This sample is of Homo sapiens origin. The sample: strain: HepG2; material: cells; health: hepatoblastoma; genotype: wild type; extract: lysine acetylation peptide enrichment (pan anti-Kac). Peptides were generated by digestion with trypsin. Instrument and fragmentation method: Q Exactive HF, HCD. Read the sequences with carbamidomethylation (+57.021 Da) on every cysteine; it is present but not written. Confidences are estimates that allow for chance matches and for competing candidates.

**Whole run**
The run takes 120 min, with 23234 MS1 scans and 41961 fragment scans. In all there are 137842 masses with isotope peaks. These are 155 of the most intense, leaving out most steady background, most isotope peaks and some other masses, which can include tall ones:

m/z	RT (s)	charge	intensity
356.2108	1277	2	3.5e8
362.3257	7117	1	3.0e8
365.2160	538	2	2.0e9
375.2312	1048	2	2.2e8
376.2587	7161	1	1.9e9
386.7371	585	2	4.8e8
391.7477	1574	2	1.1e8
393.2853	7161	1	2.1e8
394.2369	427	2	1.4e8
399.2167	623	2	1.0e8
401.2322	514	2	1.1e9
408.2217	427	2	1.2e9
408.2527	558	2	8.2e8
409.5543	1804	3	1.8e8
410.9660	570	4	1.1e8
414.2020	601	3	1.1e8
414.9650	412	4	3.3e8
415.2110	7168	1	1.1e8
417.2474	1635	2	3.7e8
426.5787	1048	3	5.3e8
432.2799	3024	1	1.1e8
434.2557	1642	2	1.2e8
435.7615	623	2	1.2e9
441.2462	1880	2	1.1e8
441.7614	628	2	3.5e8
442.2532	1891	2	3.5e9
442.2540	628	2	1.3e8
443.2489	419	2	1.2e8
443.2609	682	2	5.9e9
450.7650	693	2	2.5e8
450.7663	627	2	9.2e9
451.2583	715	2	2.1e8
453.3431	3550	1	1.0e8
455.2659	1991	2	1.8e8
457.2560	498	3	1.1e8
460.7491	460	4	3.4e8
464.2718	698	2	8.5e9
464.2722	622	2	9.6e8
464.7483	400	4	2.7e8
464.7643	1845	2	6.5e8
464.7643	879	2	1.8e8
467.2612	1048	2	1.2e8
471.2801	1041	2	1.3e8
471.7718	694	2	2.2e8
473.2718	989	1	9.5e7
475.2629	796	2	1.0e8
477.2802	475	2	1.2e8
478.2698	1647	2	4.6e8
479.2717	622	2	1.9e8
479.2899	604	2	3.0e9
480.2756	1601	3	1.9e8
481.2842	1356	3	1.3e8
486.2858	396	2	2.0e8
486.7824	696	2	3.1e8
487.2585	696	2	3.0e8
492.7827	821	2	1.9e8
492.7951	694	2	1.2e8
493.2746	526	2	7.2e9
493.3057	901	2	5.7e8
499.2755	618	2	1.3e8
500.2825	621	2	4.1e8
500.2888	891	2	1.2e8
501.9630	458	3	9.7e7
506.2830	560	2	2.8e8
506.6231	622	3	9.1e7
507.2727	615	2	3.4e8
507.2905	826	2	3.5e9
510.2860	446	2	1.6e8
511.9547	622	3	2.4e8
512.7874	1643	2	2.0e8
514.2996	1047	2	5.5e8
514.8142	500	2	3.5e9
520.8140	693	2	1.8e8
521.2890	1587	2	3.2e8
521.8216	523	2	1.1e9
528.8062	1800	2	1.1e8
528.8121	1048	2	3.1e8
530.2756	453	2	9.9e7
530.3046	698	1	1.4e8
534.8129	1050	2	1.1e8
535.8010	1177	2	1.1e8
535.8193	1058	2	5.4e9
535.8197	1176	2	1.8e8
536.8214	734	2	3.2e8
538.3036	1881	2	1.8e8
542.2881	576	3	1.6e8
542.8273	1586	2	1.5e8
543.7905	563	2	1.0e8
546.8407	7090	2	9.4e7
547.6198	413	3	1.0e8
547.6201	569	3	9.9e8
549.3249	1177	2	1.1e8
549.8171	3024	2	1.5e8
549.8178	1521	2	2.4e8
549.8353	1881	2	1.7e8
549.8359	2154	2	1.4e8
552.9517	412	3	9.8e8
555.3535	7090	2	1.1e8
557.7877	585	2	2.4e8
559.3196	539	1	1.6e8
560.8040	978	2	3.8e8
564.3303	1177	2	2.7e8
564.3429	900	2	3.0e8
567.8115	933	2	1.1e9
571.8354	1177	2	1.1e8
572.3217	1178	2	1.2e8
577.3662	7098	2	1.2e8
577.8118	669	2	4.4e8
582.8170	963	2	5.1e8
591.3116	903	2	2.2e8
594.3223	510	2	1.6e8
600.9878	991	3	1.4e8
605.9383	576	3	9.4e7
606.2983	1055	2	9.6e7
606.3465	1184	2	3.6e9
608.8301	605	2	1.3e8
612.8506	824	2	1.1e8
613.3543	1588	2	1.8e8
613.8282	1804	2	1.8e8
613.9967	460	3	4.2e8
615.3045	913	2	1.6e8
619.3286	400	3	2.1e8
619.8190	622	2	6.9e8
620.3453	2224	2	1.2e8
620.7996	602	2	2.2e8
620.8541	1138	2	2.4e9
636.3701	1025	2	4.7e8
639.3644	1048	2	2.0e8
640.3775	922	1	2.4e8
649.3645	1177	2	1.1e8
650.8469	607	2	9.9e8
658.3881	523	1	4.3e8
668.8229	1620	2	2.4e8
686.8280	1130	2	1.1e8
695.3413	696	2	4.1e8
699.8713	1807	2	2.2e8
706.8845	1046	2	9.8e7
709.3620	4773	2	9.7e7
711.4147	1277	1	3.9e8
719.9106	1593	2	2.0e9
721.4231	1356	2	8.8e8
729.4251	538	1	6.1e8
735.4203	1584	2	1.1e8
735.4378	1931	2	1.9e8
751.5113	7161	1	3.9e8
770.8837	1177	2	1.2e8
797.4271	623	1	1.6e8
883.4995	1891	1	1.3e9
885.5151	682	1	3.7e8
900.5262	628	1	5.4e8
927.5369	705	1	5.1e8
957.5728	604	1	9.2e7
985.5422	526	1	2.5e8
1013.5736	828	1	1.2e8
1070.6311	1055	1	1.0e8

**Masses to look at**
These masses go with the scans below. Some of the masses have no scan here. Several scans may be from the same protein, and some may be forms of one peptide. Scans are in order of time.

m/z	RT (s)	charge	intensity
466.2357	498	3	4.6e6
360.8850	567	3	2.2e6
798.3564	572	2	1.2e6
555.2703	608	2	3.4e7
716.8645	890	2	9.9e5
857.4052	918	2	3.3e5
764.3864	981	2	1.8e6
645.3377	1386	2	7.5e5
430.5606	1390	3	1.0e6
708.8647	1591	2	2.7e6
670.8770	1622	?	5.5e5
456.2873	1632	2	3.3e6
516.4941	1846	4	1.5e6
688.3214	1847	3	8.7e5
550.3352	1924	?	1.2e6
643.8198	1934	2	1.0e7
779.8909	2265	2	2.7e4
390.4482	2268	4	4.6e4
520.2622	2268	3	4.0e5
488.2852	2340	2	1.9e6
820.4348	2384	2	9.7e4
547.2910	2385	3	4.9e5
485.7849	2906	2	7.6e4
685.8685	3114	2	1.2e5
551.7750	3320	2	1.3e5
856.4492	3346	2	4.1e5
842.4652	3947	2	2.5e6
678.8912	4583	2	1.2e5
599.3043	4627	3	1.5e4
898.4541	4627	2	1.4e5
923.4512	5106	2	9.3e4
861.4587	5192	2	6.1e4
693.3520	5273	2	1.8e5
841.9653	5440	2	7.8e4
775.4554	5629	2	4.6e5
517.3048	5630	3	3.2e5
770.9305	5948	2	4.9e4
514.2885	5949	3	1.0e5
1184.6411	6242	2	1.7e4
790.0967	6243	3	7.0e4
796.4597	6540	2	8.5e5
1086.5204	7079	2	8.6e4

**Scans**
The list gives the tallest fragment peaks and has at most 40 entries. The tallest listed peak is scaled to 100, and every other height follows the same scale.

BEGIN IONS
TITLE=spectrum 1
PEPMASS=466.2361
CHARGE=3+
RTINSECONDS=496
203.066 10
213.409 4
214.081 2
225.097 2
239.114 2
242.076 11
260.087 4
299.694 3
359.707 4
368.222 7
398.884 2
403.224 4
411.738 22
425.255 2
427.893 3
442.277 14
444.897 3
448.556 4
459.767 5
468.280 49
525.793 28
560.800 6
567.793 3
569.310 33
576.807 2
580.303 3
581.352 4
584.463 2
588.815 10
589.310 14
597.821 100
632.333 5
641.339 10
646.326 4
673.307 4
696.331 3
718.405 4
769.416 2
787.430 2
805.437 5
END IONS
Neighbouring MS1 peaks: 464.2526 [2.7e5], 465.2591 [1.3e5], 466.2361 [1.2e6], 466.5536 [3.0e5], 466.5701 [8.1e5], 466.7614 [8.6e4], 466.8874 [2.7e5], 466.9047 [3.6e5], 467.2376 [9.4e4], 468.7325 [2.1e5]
Likeliest peptide: DSGSDLSHRPK[+42.0106]R
ID confidence: 99%
Next best: nothing close
Source protein: Histone acetyltransferase KAT7 (KAT7, O95251)
Peak identities: 597.821 y10 2+; 468.280 y7 2+; 569.310 y9 2+; 525.793 y8 2+; 411.738 y6 2+; 442.277 y3; 589.310 y10-NH3 2+; 242.076 b3-H2O; 203.066 b2; 588.815 y10-H2O 2+; 641.339 y11 2+; 368.222 y5 2+; 560.800 y9-NH3 2+; 632.333 y11-H2O 2+; 459.767 y7-NH3 2+; 805.437 y6-NH3; 718.405 y5-NH3; 403.224 y6-NH3 2+; 359.707 y5-NH3 2+; 260.087 b3; 581.352 y4-NH3; 427.893 y11 3+; 299.694 y4 2+; 398.884 y10 3+; 425.255 y3-NH3; 225.097 int SH

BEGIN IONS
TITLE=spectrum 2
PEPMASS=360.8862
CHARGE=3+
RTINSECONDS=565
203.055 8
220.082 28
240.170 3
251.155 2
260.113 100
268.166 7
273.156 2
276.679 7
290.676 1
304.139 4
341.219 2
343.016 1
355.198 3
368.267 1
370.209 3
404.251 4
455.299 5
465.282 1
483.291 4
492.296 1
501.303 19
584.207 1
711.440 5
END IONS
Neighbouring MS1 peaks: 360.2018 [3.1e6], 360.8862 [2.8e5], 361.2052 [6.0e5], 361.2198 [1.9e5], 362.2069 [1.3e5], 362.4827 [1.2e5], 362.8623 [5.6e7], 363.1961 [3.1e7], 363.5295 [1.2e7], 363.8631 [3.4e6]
Likeliest peptide: PSGKPLPK[+42.0106]SK
ID confidence: 80%
Next best: other (20%)
Source protein: Protein DEK (DEK, P35659), if the peptide is right
Peak identities: 501.303 y4; 711.440 y6; 404.251 y3; 483.291 y4-H2O; 370.209 b4; 251.155 y4 2+; 492.296 y9 2+; 290.676 b6 2+

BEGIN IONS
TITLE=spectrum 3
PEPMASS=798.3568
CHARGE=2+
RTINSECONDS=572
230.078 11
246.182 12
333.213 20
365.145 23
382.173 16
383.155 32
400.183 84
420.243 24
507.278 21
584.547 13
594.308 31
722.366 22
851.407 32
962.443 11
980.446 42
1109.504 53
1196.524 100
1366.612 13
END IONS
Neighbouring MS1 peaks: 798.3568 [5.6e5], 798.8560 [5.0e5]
Likeliest peptide: NDK[+42.0106]SEEEQSSSSVK
ID confidence: 99%
Next best: nothing close
Source protein: Heterogeneous nuclear ribonucleoproteins C1/C2 (HNRNPC, P07910)
Peak identities: 1196.524 y11; 400.183 b3; 1109.504 y10; 980.446 y9; 383.155 b3-NH3; 851.407 y8; 594.308 y6; 420.243 y4; 722.366 y7; 507.278 y5; 333.213 y3; 382.173 b3-H2O; 1366.612 y12; 246.182 y2; 230.078 b2; 962.443 y9-H2O

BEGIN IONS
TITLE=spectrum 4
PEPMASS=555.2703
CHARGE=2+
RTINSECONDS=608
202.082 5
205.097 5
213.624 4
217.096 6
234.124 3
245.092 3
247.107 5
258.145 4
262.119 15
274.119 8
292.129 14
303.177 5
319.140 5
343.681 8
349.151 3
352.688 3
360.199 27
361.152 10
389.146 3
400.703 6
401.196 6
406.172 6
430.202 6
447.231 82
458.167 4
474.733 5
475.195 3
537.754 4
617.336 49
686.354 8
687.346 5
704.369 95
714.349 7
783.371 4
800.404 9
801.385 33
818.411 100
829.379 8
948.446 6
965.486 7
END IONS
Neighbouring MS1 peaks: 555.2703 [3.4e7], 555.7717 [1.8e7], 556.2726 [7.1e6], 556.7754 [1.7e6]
Likeliest peptide: SGFNSK[+42.0106]SGQR
ID confidence: 99%
Next best: nothing close
Source protein: Heterogeneous nuclear ribonucleoproteins C1/C2 (HNRNPC, P07910)
Peak identities: 818.411 y7; 704.369 y6; 447.231 y4; 617.336 y5; 801.385 y7-NH3; 360.199 y3; 262.119 int FN; 292.129 b3; 800.404 y7-H2O; 686.354 y6-H2O; 274.119 b3-H2O; 343.681 y6-H2O 2+; 965.486 y8; 400.703 y7-H2O 2+; 430.202 y4-NH3; 401.196 y7-NH3 2+; 948.446 y8-NH3; 406.172 b4; 687.346 y6-NH3; 202.082 int NS; 474.733 y8-NH3 2+; 303.177 y2; 319.140 int GFN; 205.097 int GF; 258.145 int SK[+42.0106]; 389.146 b4-NH3; 475.195 b5-H2O; 234.124 int FN-CO; 352.688 y6 2+; 349.151 int FNS

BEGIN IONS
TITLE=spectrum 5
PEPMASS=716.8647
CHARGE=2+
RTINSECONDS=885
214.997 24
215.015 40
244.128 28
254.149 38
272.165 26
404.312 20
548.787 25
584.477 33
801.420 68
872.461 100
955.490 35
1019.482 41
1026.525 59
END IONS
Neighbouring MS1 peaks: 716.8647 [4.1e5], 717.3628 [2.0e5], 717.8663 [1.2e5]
Likeliest peptide: VTAAAM[+15.9949]AGNK[+42.0106]STPR
ID confidence: 90%
Next best: nothing close
Source protein: Nucleoprotein TPR (TPR, P12270)
Peak identities: 872.461 y8; 801.420 y7; 1019.482 y9; 254.149 b3-H2O; 955.490 y9-CH4SO; 244.128 int TAA; 272.165 b3

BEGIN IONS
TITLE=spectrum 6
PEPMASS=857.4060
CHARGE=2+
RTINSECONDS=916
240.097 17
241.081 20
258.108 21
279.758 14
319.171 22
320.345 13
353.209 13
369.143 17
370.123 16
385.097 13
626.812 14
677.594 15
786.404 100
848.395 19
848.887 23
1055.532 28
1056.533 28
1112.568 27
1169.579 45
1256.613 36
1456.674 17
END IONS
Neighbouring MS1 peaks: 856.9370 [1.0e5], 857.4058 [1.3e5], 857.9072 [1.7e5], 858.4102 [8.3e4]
Likeliest peptide: QEEASGGPTAPK[+42.0106]AESGR
ID confidence: 90%
Next best: nothing close
Source protein: Vasodilator-stimulated phosphoprotein (VASP, P50552)
Peak identities: 786.404 y7; 1169.579 y12; 1256.613 y13; 1056.533 y10 13C; 1055.532 y10; 1112.568 y11; 848.887 precursor-NH3 2+; 319.171 y3; 258.108 b2; 241.081 b2-NH3; 848.395 precursor-H2O 2+; 1456.674 y15; 369.143 b3-H2O; 240.097 b2-H2O; 370.123 b3-NH3

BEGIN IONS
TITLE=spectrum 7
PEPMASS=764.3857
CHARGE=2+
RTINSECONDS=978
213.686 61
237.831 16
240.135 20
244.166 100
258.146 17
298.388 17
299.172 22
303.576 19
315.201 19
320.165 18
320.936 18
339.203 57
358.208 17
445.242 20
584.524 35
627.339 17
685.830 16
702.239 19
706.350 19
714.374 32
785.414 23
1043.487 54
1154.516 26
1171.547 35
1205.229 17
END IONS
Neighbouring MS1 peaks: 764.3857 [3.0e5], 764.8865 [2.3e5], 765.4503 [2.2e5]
Likeliest peptide: VSK[+42.0106]QEEASGGPTAPK
ID confidence: 95%
Next best: [+42.0106]-VSKQEEASGGPTAPK (5%)
The site of the modification is ambiguous.
Source protein: Vasodilator-stimulated phosphoprotein (VASP, P50552)
Peak identities for the leading candidate: 244.166 y2; 339.203 b3-H2O; 1043.487 y11; 1171.547 y12; 714.374 y8; 1154.516 y12-NH3; 785.414 y9; 299.172 int K[+42.0106]Q; 240.135 int SK[+42.0106]-H2O; 315.201 y3; 706.350 y14-NH3 2+; 258.146 int SK[+42.0106]; 627.339 y7

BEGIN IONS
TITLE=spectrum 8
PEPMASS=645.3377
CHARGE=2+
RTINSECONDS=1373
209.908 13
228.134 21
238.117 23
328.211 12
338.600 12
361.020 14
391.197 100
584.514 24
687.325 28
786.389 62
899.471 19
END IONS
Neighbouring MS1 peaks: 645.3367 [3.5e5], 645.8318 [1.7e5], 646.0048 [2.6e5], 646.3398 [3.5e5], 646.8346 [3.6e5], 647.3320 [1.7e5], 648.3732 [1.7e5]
Likeliest peptide: YGK[+42.0106]IVGCSVHK
ID confidence: 85%
Next best: other (15%)
Source protein: Heterogeneous nuclear ribonucleoproteins C1/C2 (HNRNPC, P07910) (or a close relative)
Peak identities: 391.197 b3; 786.389 y7; 687.325 y6; 228.134 int GK[+42.0106]; 899.471 y8

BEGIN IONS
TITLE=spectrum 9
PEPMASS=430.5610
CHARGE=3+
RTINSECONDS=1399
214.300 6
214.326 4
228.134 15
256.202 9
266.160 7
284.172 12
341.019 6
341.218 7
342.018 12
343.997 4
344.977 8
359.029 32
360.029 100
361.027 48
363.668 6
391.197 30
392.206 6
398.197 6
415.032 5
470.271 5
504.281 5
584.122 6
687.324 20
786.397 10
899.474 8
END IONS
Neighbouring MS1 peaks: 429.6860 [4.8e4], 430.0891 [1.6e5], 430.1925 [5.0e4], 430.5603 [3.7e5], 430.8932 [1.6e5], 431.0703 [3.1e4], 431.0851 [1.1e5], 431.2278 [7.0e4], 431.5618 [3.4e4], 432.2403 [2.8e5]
The same neutral mass as scan 8, at another charge and at about the same time. Recurring here: scan 8's b3, y6, y7 and y8.
Likeliest peptide: YGK[+42.0106]IVGCSVHK
ID confidence: 75%
Next best: [+42.0106]-YGKIVGCSVHK (20%)
The site of the modification is ambiguous.
Source protein: Heterogeneous nuclear ribonucleoproteins C1/C2 (HNRNPC, P07910) (or a close relative)
Peak identities for the leading candidate: 391.197 b3; 687.324 y6; 284.172 y2; 786.397 y7; 899.474 y8; 266.160 y2-H2O; 341.218 int GK[+42.0106]I; 504.281 b4; 470.271 y4

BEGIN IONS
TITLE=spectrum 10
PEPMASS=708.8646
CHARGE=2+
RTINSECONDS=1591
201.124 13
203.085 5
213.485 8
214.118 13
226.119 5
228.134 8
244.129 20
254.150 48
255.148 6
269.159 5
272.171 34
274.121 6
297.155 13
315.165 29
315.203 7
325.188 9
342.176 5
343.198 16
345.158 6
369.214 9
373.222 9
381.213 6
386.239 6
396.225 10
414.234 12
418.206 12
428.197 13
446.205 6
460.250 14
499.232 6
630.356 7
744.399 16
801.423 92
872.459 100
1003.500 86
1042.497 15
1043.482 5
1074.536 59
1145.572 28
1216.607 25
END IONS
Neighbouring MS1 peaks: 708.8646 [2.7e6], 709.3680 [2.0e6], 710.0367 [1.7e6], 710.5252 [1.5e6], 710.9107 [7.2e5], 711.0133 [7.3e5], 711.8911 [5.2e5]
Against scan 5, the neutral mass is about 16.00 Da lighter. Recurring here: that scan's y7 and y8. Shifted by that mass: scan 5's y9 to 1003.500.
Likeliest peptide: VTAAAMAGNK[+42.0106]STPR
ID confidence: 99%
Next best: nothing close
Source protein: Nucleoprotein TPR (TPR, P12270)
Peak identities: 872.459 y8; 801.423 y7; 1003.500 y9; 1074.536 y10; 254.150 b3-H2O; 272.171 y2; 315.165 int TAAA; 1145.572 b12; 1216.607 y12; 244.129 int TAA; 343.198 b4; 744.399 y6; 460.250 y4; 201.124 b2; 214.118 int AAA; 414.234 b5; 396.225 b5-H2O; 373.222 y3; 325.188 b4-H2O; 315.203 a4; 630.356 y5; 345.158 int AAAM; 255.148 y2-NH3; 274.121 int AAM; 386.239 a5; 203.085 int AM; 226.119 int TAA-H2O; 342.176 int GNK[+42.0106]

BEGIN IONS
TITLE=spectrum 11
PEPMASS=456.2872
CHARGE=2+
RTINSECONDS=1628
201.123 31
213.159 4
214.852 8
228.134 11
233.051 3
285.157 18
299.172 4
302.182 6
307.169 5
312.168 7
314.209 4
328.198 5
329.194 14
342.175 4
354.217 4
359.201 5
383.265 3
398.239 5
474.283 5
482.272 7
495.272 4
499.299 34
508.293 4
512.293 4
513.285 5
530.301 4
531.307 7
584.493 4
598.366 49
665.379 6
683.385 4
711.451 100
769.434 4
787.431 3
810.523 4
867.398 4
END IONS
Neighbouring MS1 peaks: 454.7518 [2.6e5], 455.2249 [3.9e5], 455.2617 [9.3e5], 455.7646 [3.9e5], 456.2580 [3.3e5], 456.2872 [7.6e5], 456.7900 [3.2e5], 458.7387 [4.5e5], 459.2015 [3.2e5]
Likeliest peptide: TVIVK[+42.0106]GPR
ID confidence: 99%
Next best: nothing close
Source protein: Large ribosomal subunit protein uL6 (RPL9, P32969)
Peak identities: 711.451 y6; 598.366 y5; 499.299 y4; 201.123 b2; 329.194 y3; 228.134 int K[+42.0106]G; 312.168 y3-NH3; 482.272 y4-NH3; 810.523 y7; 213.159 int VI; 314.209 b3; 383.265 int IVK[+42.0106]

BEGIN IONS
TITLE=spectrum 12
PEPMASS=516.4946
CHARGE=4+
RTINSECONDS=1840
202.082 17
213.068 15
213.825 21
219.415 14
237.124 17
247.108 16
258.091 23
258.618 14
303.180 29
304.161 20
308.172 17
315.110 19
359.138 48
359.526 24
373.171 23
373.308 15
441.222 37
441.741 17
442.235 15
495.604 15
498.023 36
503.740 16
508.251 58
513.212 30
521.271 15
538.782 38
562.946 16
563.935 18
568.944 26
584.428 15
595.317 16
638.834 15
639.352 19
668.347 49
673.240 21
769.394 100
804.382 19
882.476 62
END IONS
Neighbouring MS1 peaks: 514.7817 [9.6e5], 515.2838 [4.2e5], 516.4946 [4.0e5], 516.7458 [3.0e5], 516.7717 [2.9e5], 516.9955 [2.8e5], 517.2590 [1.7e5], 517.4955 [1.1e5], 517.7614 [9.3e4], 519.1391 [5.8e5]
Likeliest peptide: CPTPGCNSLGHLTGK[+42.0106]HER
ID confidence: 99%
Next best: nothing close
Source protein: Histone acetyltransferase KAT7 (KAT7, O95251)
Peak identities: 769.394 y6; 882.476 y7; 668.347 y5; 359.138 b3; 538.782 y9 2+; 441.222 y3; 513.212 b5; 568.944 y15 3+; 359.526 y9 3+; 258.091 b2; 673.240 b6; 304.161 y2; 804.382 y14 2+; 315.110 int PGC; 308.172 int K[+42.0106]H; 202.082 int NS; 441.741 y7 2+; 595.317 y10 2+; 638.834 y11 2+

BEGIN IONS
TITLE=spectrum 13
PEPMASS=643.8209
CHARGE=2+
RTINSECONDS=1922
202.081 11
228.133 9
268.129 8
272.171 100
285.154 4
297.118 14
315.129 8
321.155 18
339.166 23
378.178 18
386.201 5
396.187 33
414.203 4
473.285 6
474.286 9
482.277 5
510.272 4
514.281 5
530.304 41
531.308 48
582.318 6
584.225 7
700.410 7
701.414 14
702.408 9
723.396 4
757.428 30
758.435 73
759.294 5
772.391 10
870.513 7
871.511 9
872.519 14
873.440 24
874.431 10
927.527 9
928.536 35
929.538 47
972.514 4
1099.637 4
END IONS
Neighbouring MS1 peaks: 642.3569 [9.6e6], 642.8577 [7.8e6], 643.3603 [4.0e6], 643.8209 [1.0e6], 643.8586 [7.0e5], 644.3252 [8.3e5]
Likeliest peptide: [+42.0106]-ASNVTNK[+42.0106]TDPR
ID confidence: 90%
Next best: nothing close
Source protein: Heterogeneous nuclear ribonucleoproteins C1/C2 (HNRNPC, P07910)
Peak identities: 272.171 y2; 396.187 b4-H2O; 873.440 y7; 297.118 b3-H2O; 772.391 y6; 315.129 b3; 386.201 a4; 414.203 b4; 972.514 y8

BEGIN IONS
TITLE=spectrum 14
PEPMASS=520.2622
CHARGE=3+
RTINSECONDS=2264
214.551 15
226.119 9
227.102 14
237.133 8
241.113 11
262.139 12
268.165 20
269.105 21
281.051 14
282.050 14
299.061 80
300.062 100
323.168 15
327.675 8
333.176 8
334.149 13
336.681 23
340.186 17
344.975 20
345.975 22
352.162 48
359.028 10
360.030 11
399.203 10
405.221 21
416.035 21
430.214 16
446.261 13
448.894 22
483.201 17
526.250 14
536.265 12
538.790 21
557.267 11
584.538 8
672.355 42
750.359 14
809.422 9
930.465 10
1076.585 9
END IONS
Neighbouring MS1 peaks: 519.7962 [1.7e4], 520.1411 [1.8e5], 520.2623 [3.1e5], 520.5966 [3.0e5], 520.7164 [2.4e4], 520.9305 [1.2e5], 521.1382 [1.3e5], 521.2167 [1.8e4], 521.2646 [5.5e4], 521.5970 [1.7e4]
Likeliest peptide: DVHMPK[+42.0106]HPELADK
ID confidence: 99%
Next best: nothing close
Source protein: Small ribosomal subunit protein eS10 (RPS10, P46783) (or a close relative)
Peak identities: 352.162 b3; 672.355 y6; 336.681 y6 2+; 448.894 y11 3+; 538.790 y9 2+; 405.221 int PK[+42.0106]H; 483.201 b4; 340.186 int PEL; 526.250 int PELAD; 750.359 b6; 446.261 y4; 334.149 b3-H2O; 536.265 int HMPK[+42.0106]; 262.139 y2; 399.203 int MPK[+42.0106]; 809.422 y7; 333.176 y3; 327.675 y6-H2O 2+

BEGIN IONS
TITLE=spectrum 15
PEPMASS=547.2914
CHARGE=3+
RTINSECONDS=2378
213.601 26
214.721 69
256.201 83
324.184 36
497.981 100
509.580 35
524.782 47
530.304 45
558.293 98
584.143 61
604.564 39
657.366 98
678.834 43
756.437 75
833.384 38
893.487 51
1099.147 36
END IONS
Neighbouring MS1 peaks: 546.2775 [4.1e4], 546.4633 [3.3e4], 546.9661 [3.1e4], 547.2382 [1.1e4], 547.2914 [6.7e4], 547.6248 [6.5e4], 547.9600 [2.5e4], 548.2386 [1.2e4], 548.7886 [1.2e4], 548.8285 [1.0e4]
Likeliest peptide: K[+42.0106]LDYGQHVVAGTPGR
ID confidence: 90%
Next best: nothing close
Source protein: Eukaryotic initiation factor 4A-III (EIF4A3, P38919)
Peak identities: 558.293 y6; 657.366 y7; 256.201 a2; 756.437 y8; 893.487 y9; 678.834 y13 2+

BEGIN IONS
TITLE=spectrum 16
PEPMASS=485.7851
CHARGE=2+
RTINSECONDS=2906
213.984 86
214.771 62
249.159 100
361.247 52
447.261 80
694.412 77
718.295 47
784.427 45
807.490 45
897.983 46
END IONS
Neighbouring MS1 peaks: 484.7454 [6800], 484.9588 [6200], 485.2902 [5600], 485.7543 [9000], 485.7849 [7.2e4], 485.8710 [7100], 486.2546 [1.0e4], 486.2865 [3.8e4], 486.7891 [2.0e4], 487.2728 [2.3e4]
Likeliest peptide: YLK[+42.0106]YLTK
ID confidence: 98%
Next best: nothing close
Source protein: Large ribosomal subunit protein eL22 (RPL22, P35268) (or a close relative)
Peak identities: 249.159 a2; 447.261 b3; 694.412 y5; 361.247 y3; 807.490 y6

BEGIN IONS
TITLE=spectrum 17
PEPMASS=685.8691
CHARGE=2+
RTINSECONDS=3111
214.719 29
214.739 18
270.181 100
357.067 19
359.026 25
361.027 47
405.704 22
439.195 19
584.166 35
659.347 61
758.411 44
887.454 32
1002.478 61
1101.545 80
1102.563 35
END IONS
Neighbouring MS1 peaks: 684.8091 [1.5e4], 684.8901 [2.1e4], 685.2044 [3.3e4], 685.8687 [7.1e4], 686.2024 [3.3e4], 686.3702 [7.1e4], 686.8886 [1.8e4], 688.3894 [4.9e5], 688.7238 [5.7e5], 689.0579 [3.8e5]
Likeliest peptide: VK[+42.0106]VDEVGGEALGR
ID confidence: 90%
Next best: nothing close
Source protein: Hemoglobin fetal subunit beta (P02081, Bos taurus) (or a close relative), a common contaminant
Peak identities: 270.181 b2; 1101.545 y11; 659.347 y7; 1002.478 y10; 758.411 y8; 887.454 y9

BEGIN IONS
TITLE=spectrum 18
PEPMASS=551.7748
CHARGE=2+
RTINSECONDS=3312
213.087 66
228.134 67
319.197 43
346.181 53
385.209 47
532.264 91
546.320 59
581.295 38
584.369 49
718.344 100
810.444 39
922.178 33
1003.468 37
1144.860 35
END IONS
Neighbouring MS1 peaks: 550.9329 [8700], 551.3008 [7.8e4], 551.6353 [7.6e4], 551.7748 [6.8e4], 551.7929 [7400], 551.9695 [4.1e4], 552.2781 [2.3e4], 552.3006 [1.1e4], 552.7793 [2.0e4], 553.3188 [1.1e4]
Likeliest peptide: VDK[+42.0106]WWGNR
ID confidence: 99%
Next best: nothing close
Source protein: Large ribosomal subunit protein uL6 (RPL9, P32969)
Peak identities: 718.344 y5; 532.264 y4; 346.181 y3; 385.209 b3; 1003.468 y7

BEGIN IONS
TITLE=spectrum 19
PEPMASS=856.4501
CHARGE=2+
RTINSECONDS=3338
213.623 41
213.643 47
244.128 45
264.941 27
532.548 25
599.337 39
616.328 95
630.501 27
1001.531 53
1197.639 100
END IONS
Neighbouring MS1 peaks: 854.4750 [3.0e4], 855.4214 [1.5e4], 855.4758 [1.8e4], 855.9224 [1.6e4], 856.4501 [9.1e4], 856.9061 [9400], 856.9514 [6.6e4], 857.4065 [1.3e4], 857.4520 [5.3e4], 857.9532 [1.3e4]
Likeliest peptide: SGVAEAPVGSK[+42.0106]APSIDGK
ID confidence: 60%
Next best: other (40%)
Source protein: Bromodomain-containing protein 8 (BRD8, Q9H0E9), if the peptide is right
Peak identities: 1197.639 y12; 616.328 y6; 1001.531 y10; 244.128 b3; 599.337 y12 2+

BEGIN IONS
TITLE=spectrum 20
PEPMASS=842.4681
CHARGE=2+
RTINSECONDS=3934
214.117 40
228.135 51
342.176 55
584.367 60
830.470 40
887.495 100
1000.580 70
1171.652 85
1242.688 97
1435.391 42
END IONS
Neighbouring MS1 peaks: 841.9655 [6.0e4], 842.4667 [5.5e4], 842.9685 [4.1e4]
Likeliest peptide: VNGK[+42.0106]AGNLGGGVVTIER as its M+1 isotope
ID confidence: 90%
Next best: nothing close
Source protein: Large ribosomal subunit protein eL22 (RPL22, P35268)
Peak identities: 887.495 y9; 1242.688 y13; 1171.652 y12; 1000.580 y10; 342.176 int NGK[+42.0106]; 228.135 int GK[+42.0106]; 214.117 b2; 830.470 y8

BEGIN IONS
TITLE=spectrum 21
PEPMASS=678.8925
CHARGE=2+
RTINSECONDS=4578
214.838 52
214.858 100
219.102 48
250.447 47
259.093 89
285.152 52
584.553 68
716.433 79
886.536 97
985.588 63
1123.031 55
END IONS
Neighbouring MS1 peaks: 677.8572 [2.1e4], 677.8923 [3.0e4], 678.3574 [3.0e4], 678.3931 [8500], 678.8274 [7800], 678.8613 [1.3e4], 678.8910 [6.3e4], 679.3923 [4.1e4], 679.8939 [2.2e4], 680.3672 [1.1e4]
Likeliest peptide: EELVK[+42.0106]NLGTIAK
ID confidence: 90%
Next best: nothing close
Source protein: Endoplasmin (HSP90B1, P14625)
Peak identities: 886.536 y8; 259.093 b2; 716.433 y7; 985.588 y9

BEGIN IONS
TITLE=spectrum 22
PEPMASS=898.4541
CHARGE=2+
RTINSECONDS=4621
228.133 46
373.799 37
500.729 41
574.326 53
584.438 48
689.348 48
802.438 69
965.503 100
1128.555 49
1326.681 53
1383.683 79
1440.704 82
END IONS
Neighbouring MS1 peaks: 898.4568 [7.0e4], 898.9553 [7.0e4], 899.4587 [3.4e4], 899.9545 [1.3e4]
Likeliest peptide: GK[+42.0106]QGGPTYYIDTNALR
ID confidence: 98%
Next best: nothing close
Source protein: Actin-like protein 6A (ACTL6A, O96019)
Peak identities: 965.503 y8; 1440.704 y13; 1383.683 y12; 802.438 y7; 574.326 y5; 1326.681 y11; 1128.555 y9; 689.348 y6; 228.133 b2

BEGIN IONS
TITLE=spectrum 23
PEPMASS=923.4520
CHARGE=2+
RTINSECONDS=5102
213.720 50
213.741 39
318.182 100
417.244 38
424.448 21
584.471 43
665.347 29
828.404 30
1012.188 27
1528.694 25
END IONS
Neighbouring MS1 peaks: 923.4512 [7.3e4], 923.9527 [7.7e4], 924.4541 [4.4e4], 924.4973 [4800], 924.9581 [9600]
Likeliest peptide: FK[+42.0106]VESEQQYFEIEK
ID confidence: 85%
Next best: other (15%)
Source protein: Nucleoprotein TPR (TPR, P12270)
Peak identities: 318.182 b2; 417.244 b3; 828.404 y6; 665.347 y5; 1528.694 y12

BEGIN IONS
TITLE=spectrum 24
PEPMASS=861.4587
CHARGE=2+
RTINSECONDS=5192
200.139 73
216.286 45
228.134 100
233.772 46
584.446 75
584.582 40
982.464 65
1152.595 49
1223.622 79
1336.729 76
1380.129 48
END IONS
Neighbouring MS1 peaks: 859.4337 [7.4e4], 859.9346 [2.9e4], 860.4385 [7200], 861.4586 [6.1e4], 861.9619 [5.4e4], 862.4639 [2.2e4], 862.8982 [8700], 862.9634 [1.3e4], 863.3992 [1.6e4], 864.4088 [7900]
Likeliest peptide: NLGTIAK[+42.0106]SGTSEFLNK
ID confidence: 55%
Next best: NLGTIAKSGTSEFLNK[+42.0106] (35%)
The site of the modification is ambiguous.
Source protein: Endoplasmin (HSP90B1, P14625)
Peak identities for the leading candidate: 228.134 b2; 1223.622 y11; 1336.729 y12; 200.139 a2; 1152.595 y10

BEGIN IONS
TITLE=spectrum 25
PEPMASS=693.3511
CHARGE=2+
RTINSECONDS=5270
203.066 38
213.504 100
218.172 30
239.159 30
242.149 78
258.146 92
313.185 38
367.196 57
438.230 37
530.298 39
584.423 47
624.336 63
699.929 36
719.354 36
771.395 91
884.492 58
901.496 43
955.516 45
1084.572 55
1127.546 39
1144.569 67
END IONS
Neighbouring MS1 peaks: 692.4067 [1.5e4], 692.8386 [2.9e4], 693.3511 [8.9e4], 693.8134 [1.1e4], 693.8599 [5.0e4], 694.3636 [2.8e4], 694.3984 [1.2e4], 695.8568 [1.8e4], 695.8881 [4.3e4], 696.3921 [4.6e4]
Likeliest peptide: SDVEAIFSK[+42.0106]YGK
ID confidence: 98%
Next best: nothing close
Source protein: Heterogeneous nuclear ribonucleoproteins C1/C2 (HNRNPC, P07910) (or a close relative)
Peak identities: 771.395 y6; 624.336 y5; 884.492 y7; 367.196 y3; 1084.572 y9; 955.516 y8; 203.066 b2

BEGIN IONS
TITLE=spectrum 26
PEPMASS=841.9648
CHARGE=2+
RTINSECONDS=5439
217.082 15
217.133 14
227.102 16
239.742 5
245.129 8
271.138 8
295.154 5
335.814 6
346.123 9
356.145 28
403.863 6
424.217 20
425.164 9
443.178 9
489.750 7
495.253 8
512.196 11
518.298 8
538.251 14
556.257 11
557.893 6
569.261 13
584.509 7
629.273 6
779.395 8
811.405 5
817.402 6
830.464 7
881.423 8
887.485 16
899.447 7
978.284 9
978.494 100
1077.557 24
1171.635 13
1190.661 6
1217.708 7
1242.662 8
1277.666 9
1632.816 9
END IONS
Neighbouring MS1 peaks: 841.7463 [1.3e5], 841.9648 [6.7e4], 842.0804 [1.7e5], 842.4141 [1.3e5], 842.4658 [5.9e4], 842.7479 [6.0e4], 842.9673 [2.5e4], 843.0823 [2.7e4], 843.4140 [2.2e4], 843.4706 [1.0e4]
Likeliest peptide: VNGK[+42.0106]AGNLGGGVVTIER
ID confidence: 90%
Next best: nothing close
Source protein: Large ribosomal subunit protein eL22 (RPL22, P35268)
Peak identities: 424.217 b4-NH3; 887.485 y9; 1171.635 y12; 1242.662 y13; 779.395 b8-NH3; 271.138 b3; 518.298 y4; 495.253 b5-NH3; 830.464 y8

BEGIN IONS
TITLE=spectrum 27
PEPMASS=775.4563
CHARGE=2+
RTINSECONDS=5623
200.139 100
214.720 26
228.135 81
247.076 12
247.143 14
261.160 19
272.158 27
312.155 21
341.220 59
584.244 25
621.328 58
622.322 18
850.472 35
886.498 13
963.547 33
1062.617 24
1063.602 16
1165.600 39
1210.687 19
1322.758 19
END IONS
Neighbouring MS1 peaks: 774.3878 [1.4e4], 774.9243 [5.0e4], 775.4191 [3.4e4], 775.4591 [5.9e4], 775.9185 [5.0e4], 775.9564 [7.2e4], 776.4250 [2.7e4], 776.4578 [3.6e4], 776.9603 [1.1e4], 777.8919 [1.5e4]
Likeliest peptide: NILFVITKPDVYK
ID confidence: 99%
Next best: nothing close
Source protein: Nascent polypeptide-associated complex subunit alpha (NACA, Q13765) (or a close relative)
Peak identities: 200.139 a2; 228.135 b2; 341.220 b3; 621.328 y5; 850.472 y7; 963.547 y8; 1062.617 y9; 312.155 int PDV; 261.160 int LF; 1322.758 y11; 247.143 int FV

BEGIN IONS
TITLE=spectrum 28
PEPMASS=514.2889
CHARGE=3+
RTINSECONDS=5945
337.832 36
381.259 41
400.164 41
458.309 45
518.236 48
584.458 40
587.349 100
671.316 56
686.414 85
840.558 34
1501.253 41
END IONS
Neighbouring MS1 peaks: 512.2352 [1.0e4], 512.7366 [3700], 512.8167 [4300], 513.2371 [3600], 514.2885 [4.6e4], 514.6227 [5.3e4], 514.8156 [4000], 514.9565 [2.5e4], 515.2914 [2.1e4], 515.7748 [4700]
Likeliest peptide: DHFTK[+42.0106]LAVEAVLR
ID confidence: 90%
Next best: nothing close
Source protein: T-complex protein 1 subunit beta (CCT2, P78371)
Peak identities: 587.349 y5; 686.414 y6; 671.316 b5; 458.309 y4; 400.164 b3

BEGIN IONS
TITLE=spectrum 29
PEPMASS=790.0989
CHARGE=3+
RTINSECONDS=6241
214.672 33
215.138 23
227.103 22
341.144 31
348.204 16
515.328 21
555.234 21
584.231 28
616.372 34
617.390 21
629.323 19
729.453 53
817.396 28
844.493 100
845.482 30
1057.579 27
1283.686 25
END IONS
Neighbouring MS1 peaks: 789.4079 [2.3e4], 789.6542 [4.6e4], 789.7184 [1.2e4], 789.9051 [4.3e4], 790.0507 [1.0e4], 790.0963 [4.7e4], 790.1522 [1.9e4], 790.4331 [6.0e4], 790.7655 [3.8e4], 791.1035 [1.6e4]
Likeliest peptide: TILSNQTVDIPENVDITLK[+42.0106]GR
ID confidence: 90%
Next best: nothing close
Source protein: Large ribosomal subunit protein uL6 (RPL9, P32969)
Peak identities: 844.493 y7; 729.453 y6; 616.372 y5; 341.144 int PEN; 1057.579 y9; 1283.686 y11; 215.138 b2; 227.103 int PE; 555.234 int PENVD; 515.328 y4

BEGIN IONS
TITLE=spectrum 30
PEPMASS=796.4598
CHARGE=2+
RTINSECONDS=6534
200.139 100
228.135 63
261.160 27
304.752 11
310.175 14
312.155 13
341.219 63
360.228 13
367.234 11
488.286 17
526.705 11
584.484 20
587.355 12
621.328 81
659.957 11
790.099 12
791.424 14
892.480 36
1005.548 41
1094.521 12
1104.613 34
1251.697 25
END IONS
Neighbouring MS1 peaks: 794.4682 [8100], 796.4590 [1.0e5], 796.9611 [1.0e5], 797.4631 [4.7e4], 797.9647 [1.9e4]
Relative to scan 27, the neutral mass is about 42.01 Da heavier. Recurring here: scan 27's b2, b3 and y5. Moved by the same mass: that scan's y7 to 892.480, y8 to 1005.548, y9 to 1104.613.
Likeliest peptide: NILFVITK[+42.0106]PDVYK
ID confidence: 99%
Next best: nothing close
Source protein: Nascent polypeptide-associated complex subunit alpha (NACA, Q13765) (or a close relative)
Peak identities: 200.139 a2; 621.328 y5; 228.135 b2; 341.219 b3; 1005.548 y8; 892.480 y7; 1104.613 y9; 261.160 int LF; 1251.697 y10; 488.286 b4; 791.424 y6; 310.175 y2; 312.155 int PDV; 360.228 int LFV; 587.355 b5

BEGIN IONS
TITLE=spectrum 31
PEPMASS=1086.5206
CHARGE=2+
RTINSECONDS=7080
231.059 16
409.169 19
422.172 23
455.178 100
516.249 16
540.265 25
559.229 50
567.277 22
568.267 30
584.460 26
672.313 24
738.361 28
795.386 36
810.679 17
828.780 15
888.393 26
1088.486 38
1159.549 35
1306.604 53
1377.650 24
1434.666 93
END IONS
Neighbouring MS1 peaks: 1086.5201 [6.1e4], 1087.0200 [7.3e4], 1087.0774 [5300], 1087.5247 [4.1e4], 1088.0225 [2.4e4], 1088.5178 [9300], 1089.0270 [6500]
Likeliest peptide: [-17.0265]-QLDDLK[+42.0106]GAFASLSELHCDK
ID confidence: 99%
Next best: nothing close
Source protein: Hemoglobin fetal subunit beta (P02081, Bos taurus) (or a close relative), a common contaminant
Peak identities: 455.178 b4; 1434.666 y13; 1306.604 y11; 559.229 y4; 1088.486 y9; 795.386 b7; 1159.549 y10; 568.267 b5; 738.361 b6; 888.393 y7; 540.265 a5; 1377.650 y12; 672.313 y5; 422.172 y3; 231.059 int DD

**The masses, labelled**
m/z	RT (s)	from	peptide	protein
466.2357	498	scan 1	DSGSDLSHRPK[+42.0106]R	KAT7
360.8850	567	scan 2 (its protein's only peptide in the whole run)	PSGKPLPK[+42.0106]SK (uncertain)	DEK, if the peptide is right (rests on one peptide)
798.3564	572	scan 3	NDK[+42.0106]SEEEQSSSSVK	HNRNPC
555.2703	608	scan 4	SGFNSK[+42.0106]SGQR	HNRNPC
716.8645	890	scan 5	VTAAAM[+15.9949]AGNK[+42.0106]STPR	TPR
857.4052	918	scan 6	QEEASGGPTAPK[+42.0106]AESGR	VASP
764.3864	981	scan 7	VSK[+42.0106]QEEASGGPTAPK (site uncertain)	VASP
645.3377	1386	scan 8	YGK[+42.0106]IVGCSVHK	HNRNPC (or a close relative)
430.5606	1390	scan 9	YGK[+42.0106]IVGCSVHK (site uncertain)	HNRNPC (or a close relative)
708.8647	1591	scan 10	VTAAAMAGNK[+42.0106]STPR	TPR
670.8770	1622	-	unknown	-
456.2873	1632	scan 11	TVIVK[+42.0106]GPR	RPL9
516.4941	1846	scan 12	CPTPGCNSLGHLTGK[+42.0106]HER	KAT7
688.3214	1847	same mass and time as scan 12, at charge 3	CPTPGCNSLGHLTGK[+42.0106]HER	KAT7
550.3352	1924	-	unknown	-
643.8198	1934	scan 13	[+42.0106]-ASNVTNK[+42.0106]TDPR	HNRNPC
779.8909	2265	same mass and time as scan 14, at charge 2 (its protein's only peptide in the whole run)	DVHMPK[+42.0106]HPELADK	RPS10 (or a close relative) (rests on one peptide)
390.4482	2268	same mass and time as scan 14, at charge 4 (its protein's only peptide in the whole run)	DVHMPK[+42.0106]HPELADK	RPS10 (or a close relative) (rests on one peptide)
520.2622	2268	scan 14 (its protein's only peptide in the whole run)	DVHMPK[+42.0106]HPELADK	RPS10 (or a close relative) (rests on one peptide)
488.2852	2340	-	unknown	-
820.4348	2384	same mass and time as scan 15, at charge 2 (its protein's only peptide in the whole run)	K[+42.0106]LDYGQHVVAGTPGR	EIF4A3 (rests on one peptide)
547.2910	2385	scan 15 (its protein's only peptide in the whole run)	K[+42.0106]LDYGQHVVAGTPGR	EIF4A3 (rests on one peptide)
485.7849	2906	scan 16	YLK[+42.0106]YLTK	RPL22 (or a close relative)
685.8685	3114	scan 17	VK[+42.0106]VDEVGGEALGR	Hemoglobin fetal subunit beta (P02081) of Bos taurus (or a close relative), a contaminant
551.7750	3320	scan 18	VDK[+42.0106]WWGNR	RPL9
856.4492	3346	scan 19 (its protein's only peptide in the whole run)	SGVAEAPVGSK[+42.0106]APSIDGK (uncertain)	BRD8, if the peptide is right (rests on one peptide)
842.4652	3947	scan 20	VNGK[+42.0106]AGNLGGGVVTIER as its M+1 isotope	RPL22
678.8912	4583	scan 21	EELVK[+42.0106]NLGTIAK	HSP90B1
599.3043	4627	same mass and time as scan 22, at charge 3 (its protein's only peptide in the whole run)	GK[+42.0106]QGGPTYYIDTNALR	ACTL6A (rests on one peptide)
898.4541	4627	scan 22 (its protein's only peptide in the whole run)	GK[+42.0106]QGGPTYYIDTNALR	ACTL6A (rests on one peptide)
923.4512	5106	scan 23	FK[+42.0106]VESEQQYFEIEK	TPR
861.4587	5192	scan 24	NLGTIAK[+42.0106]SGTSEFLNK (site uncertain)	HSP90B1
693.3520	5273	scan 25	SDVEAIFSK[+42.0106]YGK	HNRNPC (or a close relative)
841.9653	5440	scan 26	VNGK[+42.0106]AGNLGGGVVTIER	RPL22
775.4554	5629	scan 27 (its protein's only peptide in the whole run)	NILFVITKPDVYK	NACA (or a close relative) (rests on one peptide)
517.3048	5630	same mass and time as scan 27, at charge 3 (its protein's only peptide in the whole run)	NILFVITKPDVYK	NACA (or a close relative) (rests on one peptide)
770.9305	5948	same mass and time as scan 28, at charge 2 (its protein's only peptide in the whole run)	DHFTK[+42.0106]LAVEAVLR	CCT2 (rests on one peptide)
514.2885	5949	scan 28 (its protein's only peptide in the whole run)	DHFTK[+42.0106]LAVEAVLR	CCT2 (rests on one peptide)
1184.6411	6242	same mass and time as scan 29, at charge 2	TILSNQTVDIPENVDITLK[+42.0106]GR	RPL9
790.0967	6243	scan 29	TILSNQTVDIPENVDITLK[+42.0106]GR	RPL9
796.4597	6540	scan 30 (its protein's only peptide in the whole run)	NILFVITK[+42.0106]PDVYK	NACA (or a close relative) (rests on one peptide)
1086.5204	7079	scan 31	[-17.0265]-QLDDLK[+42.0106]GAFASLSELHCDK	Hemoglobin fetal subunit beta (P02081) of Bos taurus (or a close relative), a contaminant

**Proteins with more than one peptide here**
- Scans 1 and 12: 2 peptides of Histone acetyltransferase KAT7 (KAT7, O95251). These scans cover residues 161-172 and 185-202 of its 611 residues.
- Scans 3, 4, 8, 9, 13 and 25: 5 peptides of Heterogeneous nuclear ribonucleoproteins C1/C2 (HNRNPC, P07910). These scans cover residues 2-12, 31-50, 171-180 and 230-243 of its 306 residues. 2 of the peptides could also come from a close relative.
- Scans 5, 10 and 23: 2 peptides of Nucleoprotein TPR (TPR, P12270). These scans cover residues 46-59 and 1681-1694 of its 2363 residues.
- Scans 6 and 7: 2 peptides of Vasodilator-stimulated phosphoprotein (VASP, P50552). These scans cover residues 238-257 of its 380 residues.
- Scans 11, 18 and 29: 3 peptides of Large ribosomal subunit protein uL6 (RPL9, P32969). These scans cover residues 3-31 and 57-64 of its 192 residues.
- Scans 16, 20 and 26: 2 peptides of Large ribosomal subunit protein eL22 (RPL22, P35268). These scans cover residues 49-65 and 82-88 of its 128 residues. 1 of the peptides could also come from a close relative.
- Scans 17 and 31: 2 peptides of Hemoglobin fetal subunit beta (P02081, Bos taurus), a common contaminant. These scans cover residues 17-29 and 76-94 of its 145 residues.
- Scans 21 and 24: 2 peptides of Endoplasmin (HSP90B1, P14625). These scans cover residues 157-177 of its 803 residues.